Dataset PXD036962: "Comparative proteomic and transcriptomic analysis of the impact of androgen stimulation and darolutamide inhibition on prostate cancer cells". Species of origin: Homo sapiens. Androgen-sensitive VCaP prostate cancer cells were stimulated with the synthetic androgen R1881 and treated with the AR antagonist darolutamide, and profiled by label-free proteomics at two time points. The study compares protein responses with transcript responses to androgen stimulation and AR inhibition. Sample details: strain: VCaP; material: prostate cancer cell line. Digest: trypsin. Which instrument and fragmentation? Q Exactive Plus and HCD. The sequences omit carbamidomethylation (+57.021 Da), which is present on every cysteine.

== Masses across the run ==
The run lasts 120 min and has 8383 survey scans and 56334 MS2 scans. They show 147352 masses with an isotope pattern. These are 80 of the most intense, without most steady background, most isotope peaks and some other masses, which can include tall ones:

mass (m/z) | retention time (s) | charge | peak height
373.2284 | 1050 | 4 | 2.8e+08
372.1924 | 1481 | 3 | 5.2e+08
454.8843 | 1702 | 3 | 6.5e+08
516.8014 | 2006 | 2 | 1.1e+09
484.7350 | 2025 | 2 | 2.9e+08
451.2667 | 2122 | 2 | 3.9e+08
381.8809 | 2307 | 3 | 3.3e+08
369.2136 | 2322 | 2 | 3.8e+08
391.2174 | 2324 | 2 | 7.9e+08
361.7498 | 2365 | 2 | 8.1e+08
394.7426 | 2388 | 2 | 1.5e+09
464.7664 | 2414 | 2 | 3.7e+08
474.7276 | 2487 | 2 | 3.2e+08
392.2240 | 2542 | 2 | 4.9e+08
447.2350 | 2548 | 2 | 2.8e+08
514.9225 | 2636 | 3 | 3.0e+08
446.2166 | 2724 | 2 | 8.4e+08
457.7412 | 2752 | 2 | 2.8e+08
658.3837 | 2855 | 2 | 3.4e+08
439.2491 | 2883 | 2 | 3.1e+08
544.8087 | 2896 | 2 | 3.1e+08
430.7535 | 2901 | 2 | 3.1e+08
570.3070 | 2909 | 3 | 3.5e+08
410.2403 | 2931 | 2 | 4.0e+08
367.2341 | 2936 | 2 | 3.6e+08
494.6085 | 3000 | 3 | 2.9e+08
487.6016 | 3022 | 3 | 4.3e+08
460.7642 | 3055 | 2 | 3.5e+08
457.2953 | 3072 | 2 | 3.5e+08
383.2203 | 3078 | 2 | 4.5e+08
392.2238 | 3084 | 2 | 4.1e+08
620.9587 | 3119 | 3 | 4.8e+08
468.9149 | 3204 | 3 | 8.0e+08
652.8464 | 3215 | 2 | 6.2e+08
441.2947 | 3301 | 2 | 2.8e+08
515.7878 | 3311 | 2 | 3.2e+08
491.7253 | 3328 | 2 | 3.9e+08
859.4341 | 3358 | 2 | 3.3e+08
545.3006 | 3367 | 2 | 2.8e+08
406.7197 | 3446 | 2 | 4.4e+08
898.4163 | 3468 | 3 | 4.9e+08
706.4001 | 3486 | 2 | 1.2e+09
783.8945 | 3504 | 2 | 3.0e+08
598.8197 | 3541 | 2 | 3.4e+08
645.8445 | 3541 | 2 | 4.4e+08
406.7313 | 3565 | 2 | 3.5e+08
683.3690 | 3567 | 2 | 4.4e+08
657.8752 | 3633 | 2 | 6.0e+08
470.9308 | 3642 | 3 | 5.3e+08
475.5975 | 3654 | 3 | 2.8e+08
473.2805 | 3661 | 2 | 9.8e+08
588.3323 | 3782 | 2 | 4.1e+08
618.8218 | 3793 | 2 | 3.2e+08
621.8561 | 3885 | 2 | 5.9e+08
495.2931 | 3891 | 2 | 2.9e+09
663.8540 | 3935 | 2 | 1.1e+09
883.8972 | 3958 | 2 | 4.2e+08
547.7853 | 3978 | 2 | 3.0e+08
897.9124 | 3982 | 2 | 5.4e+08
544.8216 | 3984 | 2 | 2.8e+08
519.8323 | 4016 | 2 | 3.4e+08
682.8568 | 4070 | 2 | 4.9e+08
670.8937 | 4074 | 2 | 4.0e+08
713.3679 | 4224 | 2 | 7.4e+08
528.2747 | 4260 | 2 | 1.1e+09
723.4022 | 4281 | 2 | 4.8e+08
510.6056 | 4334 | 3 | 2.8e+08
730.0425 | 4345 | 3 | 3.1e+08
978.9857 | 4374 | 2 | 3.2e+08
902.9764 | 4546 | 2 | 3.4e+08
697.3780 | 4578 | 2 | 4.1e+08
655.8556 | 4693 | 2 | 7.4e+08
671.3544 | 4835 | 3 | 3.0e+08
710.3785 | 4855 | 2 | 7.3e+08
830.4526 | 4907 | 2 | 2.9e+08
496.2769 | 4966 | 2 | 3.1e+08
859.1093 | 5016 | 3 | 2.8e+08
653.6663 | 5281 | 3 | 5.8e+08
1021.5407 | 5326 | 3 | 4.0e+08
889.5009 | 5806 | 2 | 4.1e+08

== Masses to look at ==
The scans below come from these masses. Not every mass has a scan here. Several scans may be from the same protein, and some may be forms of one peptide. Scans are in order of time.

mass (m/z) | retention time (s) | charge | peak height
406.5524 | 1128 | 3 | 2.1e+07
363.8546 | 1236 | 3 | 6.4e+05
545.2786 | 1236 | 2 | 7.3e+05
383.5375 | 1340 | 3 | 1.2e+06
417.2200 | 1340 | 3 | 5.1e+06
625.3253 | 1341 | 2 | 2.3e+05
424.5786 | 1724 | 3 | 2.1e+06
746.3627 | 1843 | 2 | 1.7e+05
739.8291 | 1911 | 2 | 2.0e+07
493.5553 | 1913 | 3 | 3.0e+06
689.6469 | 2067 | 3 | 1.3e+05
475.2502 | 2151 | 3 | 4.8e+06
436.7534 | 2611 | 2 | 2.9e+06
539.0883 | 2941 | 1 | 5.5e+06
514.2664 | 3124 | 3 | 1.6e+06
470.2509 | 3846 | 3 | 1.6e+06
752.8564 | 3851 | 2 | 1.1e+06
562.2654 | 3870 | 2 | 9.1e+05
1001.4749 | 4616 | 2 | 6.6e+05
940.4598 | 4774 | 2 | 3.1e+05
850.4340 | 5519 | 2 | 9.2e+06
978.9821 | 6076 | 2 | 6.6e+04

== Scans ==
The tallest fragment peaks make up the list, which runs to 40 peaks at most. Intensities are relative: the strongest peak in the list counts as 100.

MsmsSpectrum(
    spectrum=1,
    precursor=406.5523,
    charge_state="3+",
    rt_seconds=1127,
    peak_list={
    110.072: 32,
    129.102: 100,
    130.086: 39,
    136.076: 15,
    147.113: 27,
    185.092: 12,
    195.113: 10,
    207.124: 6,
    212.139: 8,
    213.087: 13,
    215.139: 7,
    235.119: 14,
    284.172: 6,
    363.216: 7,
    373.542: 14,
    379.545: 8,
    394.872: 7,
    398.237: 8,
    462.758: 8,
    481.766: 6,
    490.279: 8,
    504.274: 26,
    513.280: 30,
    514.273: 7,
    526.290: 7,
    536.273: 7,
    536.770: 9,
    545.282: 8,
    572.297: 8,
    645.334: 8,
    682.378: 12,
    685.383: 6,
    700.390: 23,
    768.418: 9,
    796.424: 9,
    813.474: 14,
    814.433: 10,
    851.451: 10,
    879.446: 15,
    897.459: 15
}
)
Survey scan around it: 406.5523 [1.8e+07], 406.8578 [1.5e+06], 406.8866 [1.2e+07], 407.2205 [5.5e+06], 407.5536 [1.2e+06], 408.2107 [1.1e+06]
Assignment: KM(+15.99)EIYRPHK (very strong, 99%)
Source protein: Histone deacetylase 1 (HDAC1, Q13547) (or a close relative)
Ions assigned: 110.072 imm(H); 129.102 y(1)-H2O; 130.086 y(1)-NH3; 136.076 imm(Y); 147.113 y(1); 212.139 b(2)-CH4SO; 284.172 y(2); 363.216 y(3)-H2O; 462.758 y(7)-H2O^2; 513.280 y(8)-CH4SO^2; 536.273 b(8)^2; 536.770 y(8)-NH3^2; 545.282 y(8)^2; 700.390 y(5); 813.474 y(6)

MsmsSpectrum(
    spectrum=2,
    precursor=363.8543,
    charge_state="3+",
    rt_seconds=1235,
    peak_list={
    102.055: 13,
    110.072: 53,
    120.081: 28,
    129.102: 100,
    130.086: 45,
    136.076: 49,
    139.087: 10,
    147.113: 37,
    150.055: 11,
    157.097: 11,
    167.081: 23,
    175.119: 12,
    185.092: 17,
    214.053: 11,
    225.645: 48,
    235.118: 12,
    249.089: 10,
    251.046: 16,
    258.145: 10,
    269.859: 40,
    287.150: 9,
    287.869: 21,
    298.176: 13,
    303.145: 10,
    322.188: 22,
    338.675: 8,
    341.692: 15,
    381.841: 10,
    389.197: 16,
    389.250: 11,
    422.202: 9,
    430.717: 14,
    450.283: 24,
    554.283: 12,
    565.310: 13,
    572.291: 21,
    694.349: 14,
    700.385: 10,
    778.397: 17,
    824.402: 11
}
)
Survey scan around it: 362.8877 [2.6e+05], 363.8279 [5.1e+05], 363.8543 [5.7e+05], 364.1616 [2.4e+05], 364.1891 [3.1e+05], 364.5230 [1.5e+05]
Assignment: M(+15.99)EIYRPHK (strong, 90%)
Source protein: Histone deacetylase 1 (HDAC1, Q13547) (or a close relative)
Ions assigned: 102.055 imm(E); 110.072 imm(H); 129.102 y(1)-H2O; 130.086 y(1)-NH3; 136.076 imm(Y); 147.113 y(1); 249.089 a(2); 554.283 int(YRPH); 700.385 y(5)

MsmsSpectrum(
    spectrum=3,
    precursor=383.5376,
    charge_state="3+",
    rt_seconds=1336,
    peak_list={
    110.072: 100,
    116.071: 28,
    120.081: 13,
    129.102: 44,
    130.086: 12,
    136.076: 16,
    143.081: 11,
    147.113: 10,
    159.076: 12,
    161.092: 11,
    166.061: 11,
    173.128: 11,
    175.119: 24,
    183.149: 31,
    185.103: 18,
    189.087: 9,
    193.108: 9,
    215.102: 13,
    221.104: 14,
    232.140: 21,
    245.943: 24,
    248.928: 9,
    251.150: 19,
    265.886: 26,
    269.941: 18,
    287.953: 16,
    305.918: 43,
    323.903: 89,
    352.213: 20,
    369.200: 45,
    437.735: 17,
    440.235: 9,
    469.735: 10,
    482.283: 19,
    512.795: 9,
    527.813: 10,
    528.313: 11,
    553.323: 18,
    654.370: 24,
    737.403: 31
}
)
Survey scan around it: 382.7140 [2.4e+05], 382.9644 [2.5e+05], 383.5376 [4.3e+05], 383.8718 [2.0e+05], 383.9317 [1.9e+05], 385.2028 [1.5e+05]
Assignment: PLHM(+15.99)TALHGR (very strong, 99%)
Source protein: Serine/threonine-protein phosphatase 6 regulatory ankyrin repeat subunit A (ANKRD28, O15084)
Ions assigned: 110.072 imm(H); 175.119 y(1); 183.149 a(2); 185.103 y(3)^2; 232.140 y(2); 369.200 y(3); 437.735 y(8)-CH4SO^2; 469.735 y(8)^2; 482.283 y(4); 553.323 y(5); 654.370 y(6); 737.403 y(7)-CH4SO

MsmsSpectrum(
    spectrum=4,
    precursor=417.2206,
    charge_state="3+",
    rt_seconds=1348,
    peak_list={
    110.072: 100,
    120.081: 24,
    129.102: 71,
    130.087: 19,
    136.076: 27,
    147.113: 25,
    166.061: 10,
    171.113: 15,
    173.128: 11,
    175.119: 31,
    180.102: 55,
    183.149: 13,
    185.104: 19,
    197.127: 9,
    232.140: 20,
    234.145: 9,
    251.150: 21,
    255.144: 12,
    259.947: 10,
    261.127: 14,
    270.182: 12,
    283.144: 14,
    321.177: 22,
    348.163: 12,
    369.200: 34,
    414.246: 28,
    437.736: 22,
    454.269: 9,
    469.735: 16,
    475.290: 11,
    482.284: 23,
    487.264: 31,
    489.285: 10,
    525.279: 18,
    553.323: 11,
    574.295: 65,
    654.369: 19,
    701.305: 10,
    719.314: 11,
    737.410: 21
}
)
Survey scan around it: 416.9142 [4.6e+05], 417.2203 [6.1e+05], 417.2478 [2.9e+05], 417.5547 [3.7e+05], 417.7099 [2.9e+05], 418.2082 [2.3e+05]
Against scan 3, the neutral mass is about 101.05 Da heavier. The two peak together, so the shorter may have broken off the longer in the ion source. Recurring here: that scan's y(1), y(2), y(3), y(3)^2, y(4), y(5), y(6) and y(8)^2.
Assignment: TPLHM(+15.99)TALHGR (very strong, 99%)
Source protein: Serine/threonine-protein phosphatase 6 regulatory ankyrin repeat subunit A (ANKRD28, O15084)
Ions assigned: 110.072 imm(H); 171.113 a(2); 175.119 y(1); 185.104 y(3)^2; 232.140 y(2); 369.200 y(3); 437.736 y(8)-CH4SO^2; 469.735 y(8)^2; 482.284 y(4); 553.323 y(5); 654.369 y(6); 737.410 y(7)-CH4SO

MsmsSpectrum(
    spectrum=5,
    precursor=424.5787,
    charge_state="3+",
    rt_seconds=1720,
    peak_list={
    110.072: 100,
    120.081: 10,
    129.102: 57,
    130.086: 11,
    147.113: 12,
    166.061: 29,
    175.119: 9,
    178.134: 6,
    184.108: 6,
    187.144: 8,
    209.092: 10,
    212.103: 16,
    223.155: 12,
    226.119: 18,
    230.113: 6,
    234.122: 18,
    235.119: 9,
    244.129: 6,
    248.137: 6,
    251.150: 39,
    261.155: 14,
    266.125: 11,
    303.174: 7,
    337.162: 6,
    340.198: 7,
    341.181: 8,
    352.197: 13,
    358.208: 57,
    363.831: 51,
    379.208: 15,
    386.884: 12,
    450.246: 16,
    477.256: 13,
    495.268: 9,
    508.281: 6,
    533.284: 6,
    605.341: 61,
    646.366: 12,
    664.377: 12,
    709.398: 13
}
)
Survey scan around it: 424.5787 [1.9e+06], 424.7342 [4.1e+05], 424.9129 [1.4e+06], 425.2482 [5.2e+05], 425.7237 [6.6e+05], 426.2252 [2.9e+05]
Assignment: IHQAITLHPNK (very strong, 99%)
Source protein: Chondroitin sulfate synthase 1 (CHSY1, Q86X52)
Ions assigned: 110.072 imm(H); 129.102 y(1)-H2O; 130.086 y(1)-NH3; 147.113 y(1); 184.108 int(PN-CO); 212.103 int(PN); 223.155 a(2); 235.119 int(HP); 244.129 y(2)-NH3; 248.137 y(4)^2; 251.150 b(2); 261.155 y(2); 266.125 int(HQ); 337.162 int(HQA); 340.198 y(3)-H2O; 341.181 y(3)-NH3; 352.197 int(TLH); 358.208 y(3); 379.208 b(3); 386.884 y(10)^3; 450.246 b(4); 477.256 y(4)-H2O; 495.268 y(4); 646.366 b(6)-H2O; 664.377 b(6); 709.398 y(6)

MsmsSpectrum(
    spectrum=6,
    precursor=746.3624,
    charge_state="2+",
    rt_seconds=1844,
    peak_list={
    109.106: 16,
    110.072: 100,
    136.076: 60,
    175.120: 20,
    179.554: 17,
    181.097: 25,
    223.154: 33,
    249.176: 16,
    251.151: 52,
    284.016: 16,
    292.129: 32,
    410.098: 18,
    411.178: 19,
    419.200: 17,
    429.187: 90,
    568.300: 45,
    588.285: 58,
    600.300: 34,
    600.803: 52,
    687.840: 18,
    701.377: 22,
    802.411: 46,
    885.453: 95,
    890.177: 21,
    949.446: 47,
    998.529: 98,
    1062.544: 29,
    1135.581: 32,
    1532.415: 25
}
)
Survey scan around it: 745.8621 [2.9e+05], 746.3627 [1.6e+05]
Assignment: YQHLM(+15.99)TINANNR via the M+1 peak (very strong, 99%)
Source protein: SWI/SNF-related matrix-associated actin-dependent regulator of chromatin subfamily A containing DEAD/H box 1 (SMARCAD1, Q9H4L7)
Ions assigned: 110.072 imm(H); 136.076 imm(Y); 175.120 y(1); 223.154 int(HL-CO); 251.151 int(HL); 292.129 b(2); 411.178 b(3)-H2O; 429.187 b(3); 568.300 y(10)-CH4SO^2; 588.285 y(5); 600.300 y(10)^2; 600.803 y(10)^2 13C; 701.377 y(6); 802.411 y(7); 885.453 y(8)-CH4SO; 949.446 y(8); 1062.544 y(9)

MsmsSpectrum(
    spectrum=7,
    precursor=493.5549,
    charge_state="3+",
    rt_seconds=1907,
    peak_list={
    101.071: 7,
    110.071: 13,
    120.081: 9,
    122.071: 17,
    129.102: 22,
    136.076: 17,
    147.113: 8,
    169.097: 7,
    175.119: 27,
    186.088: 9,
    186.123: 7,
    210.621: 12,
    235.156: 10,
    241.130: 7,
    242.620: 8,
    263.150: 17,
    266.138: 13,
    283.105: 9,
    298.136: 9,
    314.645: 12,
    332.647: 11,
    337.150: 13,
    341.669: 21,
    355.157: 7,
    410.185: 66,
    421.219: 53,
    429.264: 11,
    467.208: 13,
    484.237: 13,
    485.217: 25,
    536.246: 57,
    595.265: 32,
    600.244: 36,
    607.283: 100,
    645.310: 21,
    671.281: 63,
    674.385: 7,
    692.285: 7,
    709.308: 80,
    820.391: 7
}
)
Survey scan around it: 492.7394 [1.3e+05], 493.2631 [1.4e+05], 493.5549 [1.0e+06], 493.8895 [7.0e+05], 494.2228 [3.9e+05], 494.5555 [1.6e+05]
Assignment: (+27.99)-HIMGQNVADYM(+15.99)R (strong, 85%)
Source protein: Large ribosomal subunit protein uL18 (RPL5, P46777)
Ions assigned: 101.071 imm(Q); 110.071 imm(H); 136.076 imm(Y); 175.119 y(1); 186.088 int(GQ); 298.136 b(5)^2; 355.157 b(6)^2; 410.185 b(3); 421.219 y(3)-CH4SO; 467.208 b(4); 485.217 y(3); 536.246 y(4)-CH4SO; 595.265 b(5); 600.244 y(4); 607.283 y(5)-CH4SO; 671.281 y(5); 692.285 b(6)-NH3; 709.308 b(6); 820.391 y(7)-CH4SO

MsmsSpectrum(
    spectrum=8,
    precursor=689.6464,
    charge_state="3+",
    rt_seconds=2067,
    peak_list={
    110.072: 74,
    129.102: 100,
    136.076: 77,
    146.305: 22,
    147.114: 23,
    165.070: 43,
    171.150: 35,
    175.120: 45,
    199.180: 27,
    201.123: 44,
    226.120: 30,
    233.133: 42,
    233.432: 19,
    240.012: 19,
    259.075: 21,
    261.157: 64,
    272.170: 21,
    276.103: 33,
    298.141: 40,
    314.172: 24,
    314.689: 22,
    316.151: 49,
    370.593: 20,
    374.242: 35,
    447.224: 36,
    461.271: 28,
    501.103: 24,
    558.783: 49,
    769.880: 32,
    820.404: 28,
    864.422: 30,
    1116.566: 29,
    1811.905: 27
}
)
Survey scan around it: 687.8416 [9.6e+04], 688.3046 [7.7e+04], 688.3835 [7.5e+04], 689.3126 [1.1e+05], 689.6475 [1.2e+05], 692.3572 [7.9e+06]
Assignment: no confident match

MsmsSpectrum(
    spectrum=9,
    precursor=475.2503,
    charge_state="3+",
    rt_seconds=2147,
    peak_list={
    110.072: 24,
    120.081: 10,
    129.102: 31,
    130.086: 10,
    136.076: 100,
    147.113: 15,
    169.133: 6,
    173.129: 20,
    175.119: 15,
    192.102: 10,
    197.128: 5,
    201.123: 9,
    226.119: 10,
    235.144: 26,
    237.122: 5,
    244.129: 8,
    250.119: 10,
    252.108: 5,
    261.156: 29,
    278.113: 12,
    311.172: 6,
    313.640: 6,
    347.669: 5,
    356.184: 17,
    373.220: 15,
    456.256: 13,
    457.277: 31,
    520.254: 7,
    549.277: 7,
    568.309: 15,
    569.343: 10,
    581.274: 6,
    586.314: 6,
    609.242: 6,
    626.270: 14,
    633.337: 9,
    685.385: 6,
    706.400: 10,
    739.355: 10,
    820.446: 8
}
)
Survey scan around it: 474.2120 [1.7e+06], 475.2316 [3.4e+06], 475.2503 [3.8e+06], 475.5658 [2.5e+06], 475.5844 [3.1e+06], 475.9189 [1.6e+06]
Assignment: LNM(+15.99)HNLVEPVNK (very strong, 99%)
Source protein: mRNA-decapping enzyme 1A (DCP1A, Q9NPI6)
Ions assigned: 110.072 imm(H); 129.102 y(1)-H2O; 130.086 y(1)-NH3; 147.113 y(1); 244.129 y(2)-NH3; 261.156 y(2); 311.172 b(3)-CH4SO; 313.640 b(5)^2; 457.277 y(4); 568.309 y(5)-H2O; 586.314 y(5); 609.242 b(5)-NH3; 626.270 b(5); 685.385 y(6); 739.355 b(6)

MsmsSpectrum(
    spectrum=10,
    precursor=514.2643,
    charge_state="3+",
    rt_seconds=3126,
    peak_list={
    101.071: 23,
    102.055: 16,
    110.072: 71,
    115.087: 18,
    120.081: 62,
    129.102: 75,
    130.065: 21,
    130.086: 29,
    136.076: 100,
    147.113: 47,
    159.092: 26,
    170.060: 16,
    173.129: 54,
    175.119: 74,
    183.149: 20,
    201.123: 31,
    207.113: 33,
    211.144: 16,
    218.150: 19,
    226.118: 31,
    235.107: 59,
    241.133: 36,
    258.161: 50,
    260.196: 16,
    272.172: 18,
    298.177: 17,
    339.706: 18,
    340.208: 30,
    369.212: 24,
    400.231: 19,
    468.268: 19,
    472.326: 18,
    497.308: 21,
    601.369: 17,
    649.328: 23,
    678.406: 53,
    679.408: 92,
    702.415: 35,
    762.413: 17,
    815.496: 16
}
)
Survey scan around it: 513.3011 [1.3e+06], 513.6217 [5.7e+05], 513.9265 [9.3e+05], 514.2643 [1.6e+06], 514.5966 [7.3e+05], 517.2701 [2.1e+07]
Assignment: QPDM(+15.99)THLTELALR (very strong, 99%)
Source protein: VPS35 endosomal protein-sorting factor-like (VPS35L, Q7Z3J2)
Ions assigned: 101.071 a(1); 102.055 imm(E); 110.072 imm(H); 175.119 y(1); 226.118 b(2); 468.268 y(8)-NH3^2; 472.326 y(4); 601.369 y(5); 649.328 y(11)-H2O^2; 702.415 y(6); 815.496 y(7)

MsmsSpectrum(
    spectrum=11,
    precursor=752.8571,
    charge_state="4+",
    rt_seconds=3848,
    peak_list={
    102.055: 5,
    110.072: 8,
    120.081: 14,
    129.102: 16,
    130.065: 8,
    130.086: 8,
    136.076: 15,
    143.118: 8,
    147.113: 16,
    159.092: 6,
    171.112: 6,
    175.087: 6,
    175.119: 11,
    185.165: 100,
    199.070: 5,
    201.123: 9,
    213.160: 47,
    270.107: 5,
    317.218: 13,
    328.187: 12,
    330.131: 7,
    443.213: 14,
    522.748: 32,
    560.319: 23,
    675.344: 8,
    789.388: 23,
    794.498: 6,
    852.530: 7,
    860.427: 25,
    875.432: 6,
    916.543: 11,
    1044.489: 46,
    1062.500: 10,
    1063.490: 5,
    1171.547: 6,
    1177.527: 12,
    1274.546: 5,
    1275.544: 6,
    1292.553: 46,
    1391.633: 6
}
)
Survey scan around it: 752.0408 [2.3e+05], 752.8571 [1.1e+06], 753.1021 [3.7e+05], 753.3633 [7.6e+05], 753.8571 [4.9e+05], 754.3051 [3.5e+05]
Assignment: unknown

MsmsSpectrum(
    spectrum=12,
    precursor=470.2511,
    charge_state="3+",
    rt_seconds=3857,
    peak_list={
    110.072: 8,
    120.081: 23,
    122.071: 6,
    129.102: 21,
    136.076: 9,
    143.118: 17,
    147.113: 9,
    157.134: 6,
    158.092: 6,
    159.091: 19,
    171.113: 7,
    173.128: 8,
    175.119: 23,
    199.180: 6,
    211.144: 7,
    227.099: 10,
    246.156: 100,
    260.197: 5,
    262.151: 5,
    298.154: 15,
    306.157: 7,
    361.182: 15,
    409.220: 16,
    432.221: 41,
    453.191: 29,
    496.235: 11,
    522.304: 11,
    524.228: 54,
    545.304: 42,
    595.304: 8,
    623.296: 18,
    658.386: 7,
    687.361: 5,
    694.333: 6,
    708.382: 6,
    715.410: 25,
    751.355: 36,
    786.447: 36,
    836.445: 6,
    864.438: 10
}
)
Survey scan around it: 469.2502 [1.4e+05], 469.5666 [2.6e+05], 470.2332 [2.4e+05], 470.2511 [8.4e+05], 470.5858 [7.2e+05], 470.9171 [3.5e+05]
Assignment: (+27.99)-HVGMAVAGLLADAR (strong, 85%)
Source protein: Proteasome subunit alpha type-3 (PSMA3, P25788)
Ions assigned: 110.072 imm(H); 143.118 int(AV-CO); 158.092 y(1)-NH3; 171.113 int(AV); 175.119 y(1); 227.099 b(4)^2; 246.156 y(2); 361.182 y(3); 432.221 y(4); 453.191 b(4); 496.235 a(5); 524.228 b(5); 545.304 y(5); 595.304 a(6); 623.296 b(6); 658.386 y(6); 694.333 b(7); 715.410 y(7); 751.355 b(8); 786.447 y(8); 836.445 a(9); 864.438 b(9)

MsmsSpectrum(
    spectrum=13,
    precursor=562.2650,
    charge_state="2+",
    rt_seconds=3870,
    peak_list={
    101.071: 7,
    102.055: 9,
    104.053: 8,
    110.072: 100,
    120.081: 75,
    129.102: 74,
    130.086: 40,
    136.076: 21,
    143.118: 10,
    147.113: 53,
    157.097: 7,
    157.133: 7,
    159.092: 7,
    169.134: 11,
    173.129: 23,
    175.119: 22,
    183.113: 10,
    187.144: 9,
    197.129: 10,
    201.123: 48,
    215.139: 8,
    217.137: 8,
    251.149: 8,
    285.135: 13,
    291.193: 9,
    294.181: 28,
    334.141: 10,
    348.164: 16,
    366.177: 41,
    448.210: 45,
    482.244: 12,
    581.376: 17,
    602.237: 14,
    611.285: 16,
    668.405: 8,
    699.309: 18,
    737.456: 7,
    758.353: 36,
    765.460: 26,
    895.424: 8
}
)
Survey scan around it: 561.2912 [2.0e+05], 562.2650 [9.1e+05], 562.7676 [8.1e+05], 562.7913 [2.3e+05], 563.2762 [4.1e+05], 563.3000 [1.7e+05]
Assignment: DLHFEGMFK (very strong, 99%)
Source protein: ER membrane protein complex subunit 3 (EMC3, Q9P0I2)
Ions assigned: 102.055 imm(E); 104.053 imm(M); 110.072 imm(H); 120.081 imm(F); 129.102 y(1)-H2O; 130.086 y(1)-NH3; 147.113 y(1); 201.123 a(2); 251.149 int(LH); 285.135 int(HF); 294.181 y(2); 334.141 int(FEG); 348.164 b(3)-H2O; 366.177 b(3); 448.210 y(7)^2; 482.244 y(4); 611.285 y(5); 699.309 b(6); 758.353 y(6)

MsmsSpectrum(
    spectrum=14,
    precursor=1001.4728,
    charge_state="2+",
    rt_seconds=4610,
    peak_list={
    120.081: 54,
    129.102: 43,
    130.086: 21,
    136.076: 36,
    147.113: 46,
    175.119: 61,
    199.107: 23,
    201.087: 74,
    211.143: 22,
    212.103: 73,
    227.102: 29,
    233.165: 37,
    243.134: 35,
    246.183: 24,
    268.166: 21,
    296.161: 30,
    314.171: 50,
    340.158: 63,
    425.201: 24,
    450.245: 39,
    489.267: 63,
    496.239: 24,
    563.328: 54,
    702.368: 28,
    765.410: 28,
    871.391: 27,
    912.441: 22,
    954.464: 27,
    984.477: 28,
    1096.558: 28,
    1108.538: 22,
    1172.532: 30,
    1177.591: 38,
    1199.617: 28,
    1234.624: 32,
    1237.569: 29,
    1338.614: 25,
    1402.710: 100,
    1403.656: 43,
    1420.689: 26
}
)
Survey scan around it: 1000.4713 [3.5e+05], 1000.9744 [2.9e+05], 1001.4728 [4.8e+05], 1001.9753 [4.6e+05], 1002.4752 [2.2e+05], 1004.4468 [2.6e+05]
Assignment: FIPNQTEAM(+15.99)EFDIFQR (strong, 90%)
Source protein: Band 4.1-like protein 4B (EPB41L4B, Q9H329)
Ions assigned: 120.081 imm(F); 175.119 y(1); 233.165 a(2); 340.158 int(PNQ); 450.245 y(3); 563.328 y(4); 871.391 y(14)^2; 954.464 y(7); 984.477 b(9)-CH4SO; 1108.538 y(9)-CH4SO; 1172.532 y(9)

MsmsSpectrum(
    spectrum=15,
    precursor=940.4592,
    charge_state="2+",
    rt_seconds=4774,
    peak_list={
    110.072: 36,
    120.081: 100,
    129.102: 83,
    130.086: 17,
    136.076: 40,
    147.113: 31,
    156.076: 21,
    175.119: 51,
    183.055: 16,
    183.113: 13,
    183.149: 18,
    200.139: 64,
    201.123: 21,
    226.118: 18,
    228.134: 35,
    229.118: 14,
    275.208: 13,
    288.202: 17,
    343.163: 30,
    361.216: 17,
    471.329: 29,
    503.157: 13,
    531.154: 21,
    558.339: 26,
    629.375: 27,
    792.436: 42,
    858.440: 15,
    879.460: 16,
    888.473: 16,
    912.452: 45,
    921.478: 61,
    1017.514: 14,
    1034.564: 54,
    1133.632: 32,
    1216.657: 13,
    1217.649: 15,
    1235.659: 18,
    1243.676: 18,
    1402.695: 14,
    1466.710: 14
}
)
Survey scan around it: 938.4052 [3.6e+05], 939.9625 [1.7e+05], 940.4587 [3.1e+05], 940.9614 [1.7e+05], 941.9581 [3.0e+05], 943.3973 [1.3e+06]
Assignment: NIDAGEM(+15.99)VIEYAGNVIR (strong, 90%)
Source protein: Histone-lysine N-methyltransferase 2A (KMT2A, Q03164)
Ions assigned: 136.076 imm(Y); 175.119 y(1); 200.139 a(2); 201.123 int(ID-CO); 228.134 b(2); 229.118 int(ID); 288.202 y(2); 343.163 b(3); 558.339 y(5); 629.375 y(6); 792.436 y(7); 921.478 y(8); 1034.564 y(9); 1133.632 y(10)

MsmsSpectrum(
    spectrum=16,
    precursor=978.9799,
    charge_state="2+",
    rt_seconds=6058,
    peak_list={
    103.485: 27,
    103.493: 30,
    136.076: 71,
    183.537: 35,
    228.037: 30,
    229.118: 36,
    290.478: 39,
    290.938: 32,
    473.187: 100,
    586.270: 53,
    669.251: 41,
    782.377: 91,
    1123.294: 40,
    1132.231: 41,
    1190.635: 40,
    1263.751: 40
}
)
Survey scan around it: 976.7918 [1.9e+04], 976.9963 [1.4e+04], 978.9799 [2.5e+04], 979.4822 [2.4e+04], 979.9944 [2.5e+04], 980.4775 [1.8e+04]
Assignment: (+27.99)-SLEDLIFESLPENASHK (very weak, 25%); alternatively S(+27.99)LEDLIFESLPENASHK (very weak, 10%)
Localization is not certain.
Source protein: Arginyl-tRNA--protein transferase 1 (ATE1, O95260), if the peptide is right
Ions assigned (first sequence): 229.118 b(2); 473.187 b(4); 586.270 b(5); 782.377 y(7)

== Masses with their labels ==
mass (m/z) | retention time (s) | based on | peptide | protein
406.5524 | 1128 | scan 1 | KM(+15.99)EIYRPHK | HDAC1 (or a close relative)
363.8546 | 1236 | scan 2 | M(+15.99)EIYRPHK | HDAC1 (or a close relative)
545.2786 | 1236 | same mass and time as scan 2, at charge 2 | M(+15.99)EIYRPHK | HDAC1 (or a close relative)
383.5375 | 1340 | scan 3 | PLHM(+15.99)TALHGR | ANKRD28
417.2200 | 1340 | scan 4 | TPLHM(+15.99)TALHGR | ANKRD28
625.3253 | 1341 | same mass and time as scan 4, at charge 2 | TPLHM(+15.99)TALHGR | ANKRD28
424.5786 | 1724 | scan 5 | IHQAITLHPNK | CHSY1
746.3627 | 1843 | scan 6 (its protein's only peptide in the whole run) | YQHLM(+15.99)TINANNR via the M+1 peak | SMARCAD1 (rests on one peptide)
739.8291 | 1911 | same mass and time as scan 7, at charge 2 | (+27.99)-HIMGQNVADYM(+15.99)R | RPL5
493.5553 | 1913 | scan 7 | (+27.99)-HIMGQNVADYM(+15.99)R | RPL5
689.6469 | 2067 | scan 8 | unknown | -
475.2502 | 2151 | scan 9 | LNM(+15.99)HNLVEPVNK | DCP1A
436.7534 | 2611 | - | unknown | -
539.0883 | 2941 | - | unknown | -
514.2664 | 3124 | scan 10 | QPDM(+15.99)THLTELALR | VPS35L
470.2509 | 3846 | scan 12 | (+27.99)-HVGMAVAGLLADAR | PSMA3
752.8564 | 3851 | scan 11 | unknown | -
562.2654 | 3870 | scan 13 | DLHFEGMFK | EMC3
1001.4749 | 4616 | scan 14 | FIPNQTEAM(+15.99)EFDIFQR | EPB41L4B
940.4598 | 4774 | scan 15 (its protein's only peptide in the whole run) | NIDAGEM(+15.99)VIEYAGNVIR | KMT2A (rests on one peptide)
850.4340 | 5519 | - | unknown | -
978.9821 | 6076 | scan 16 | (+27.99)-SLEDLIFESLPENASHK (only a guess) | ATE1, if the peptide is right

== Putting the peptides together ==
- Scans 1 and 2: 2 peptides of Histone deacetylase 1 (HDAC1, Q13547). These scans cover residues 50-58 of its 482 residues. Each could also come from a close relative.
- Scans 3 and 4: 2 peptides of Serine/threonine-protein phosphatase 6 regulatory ankyrin repeat subunit A (ANKRD28, O15084). These scans cover residues 308-318 of its 1053 residues.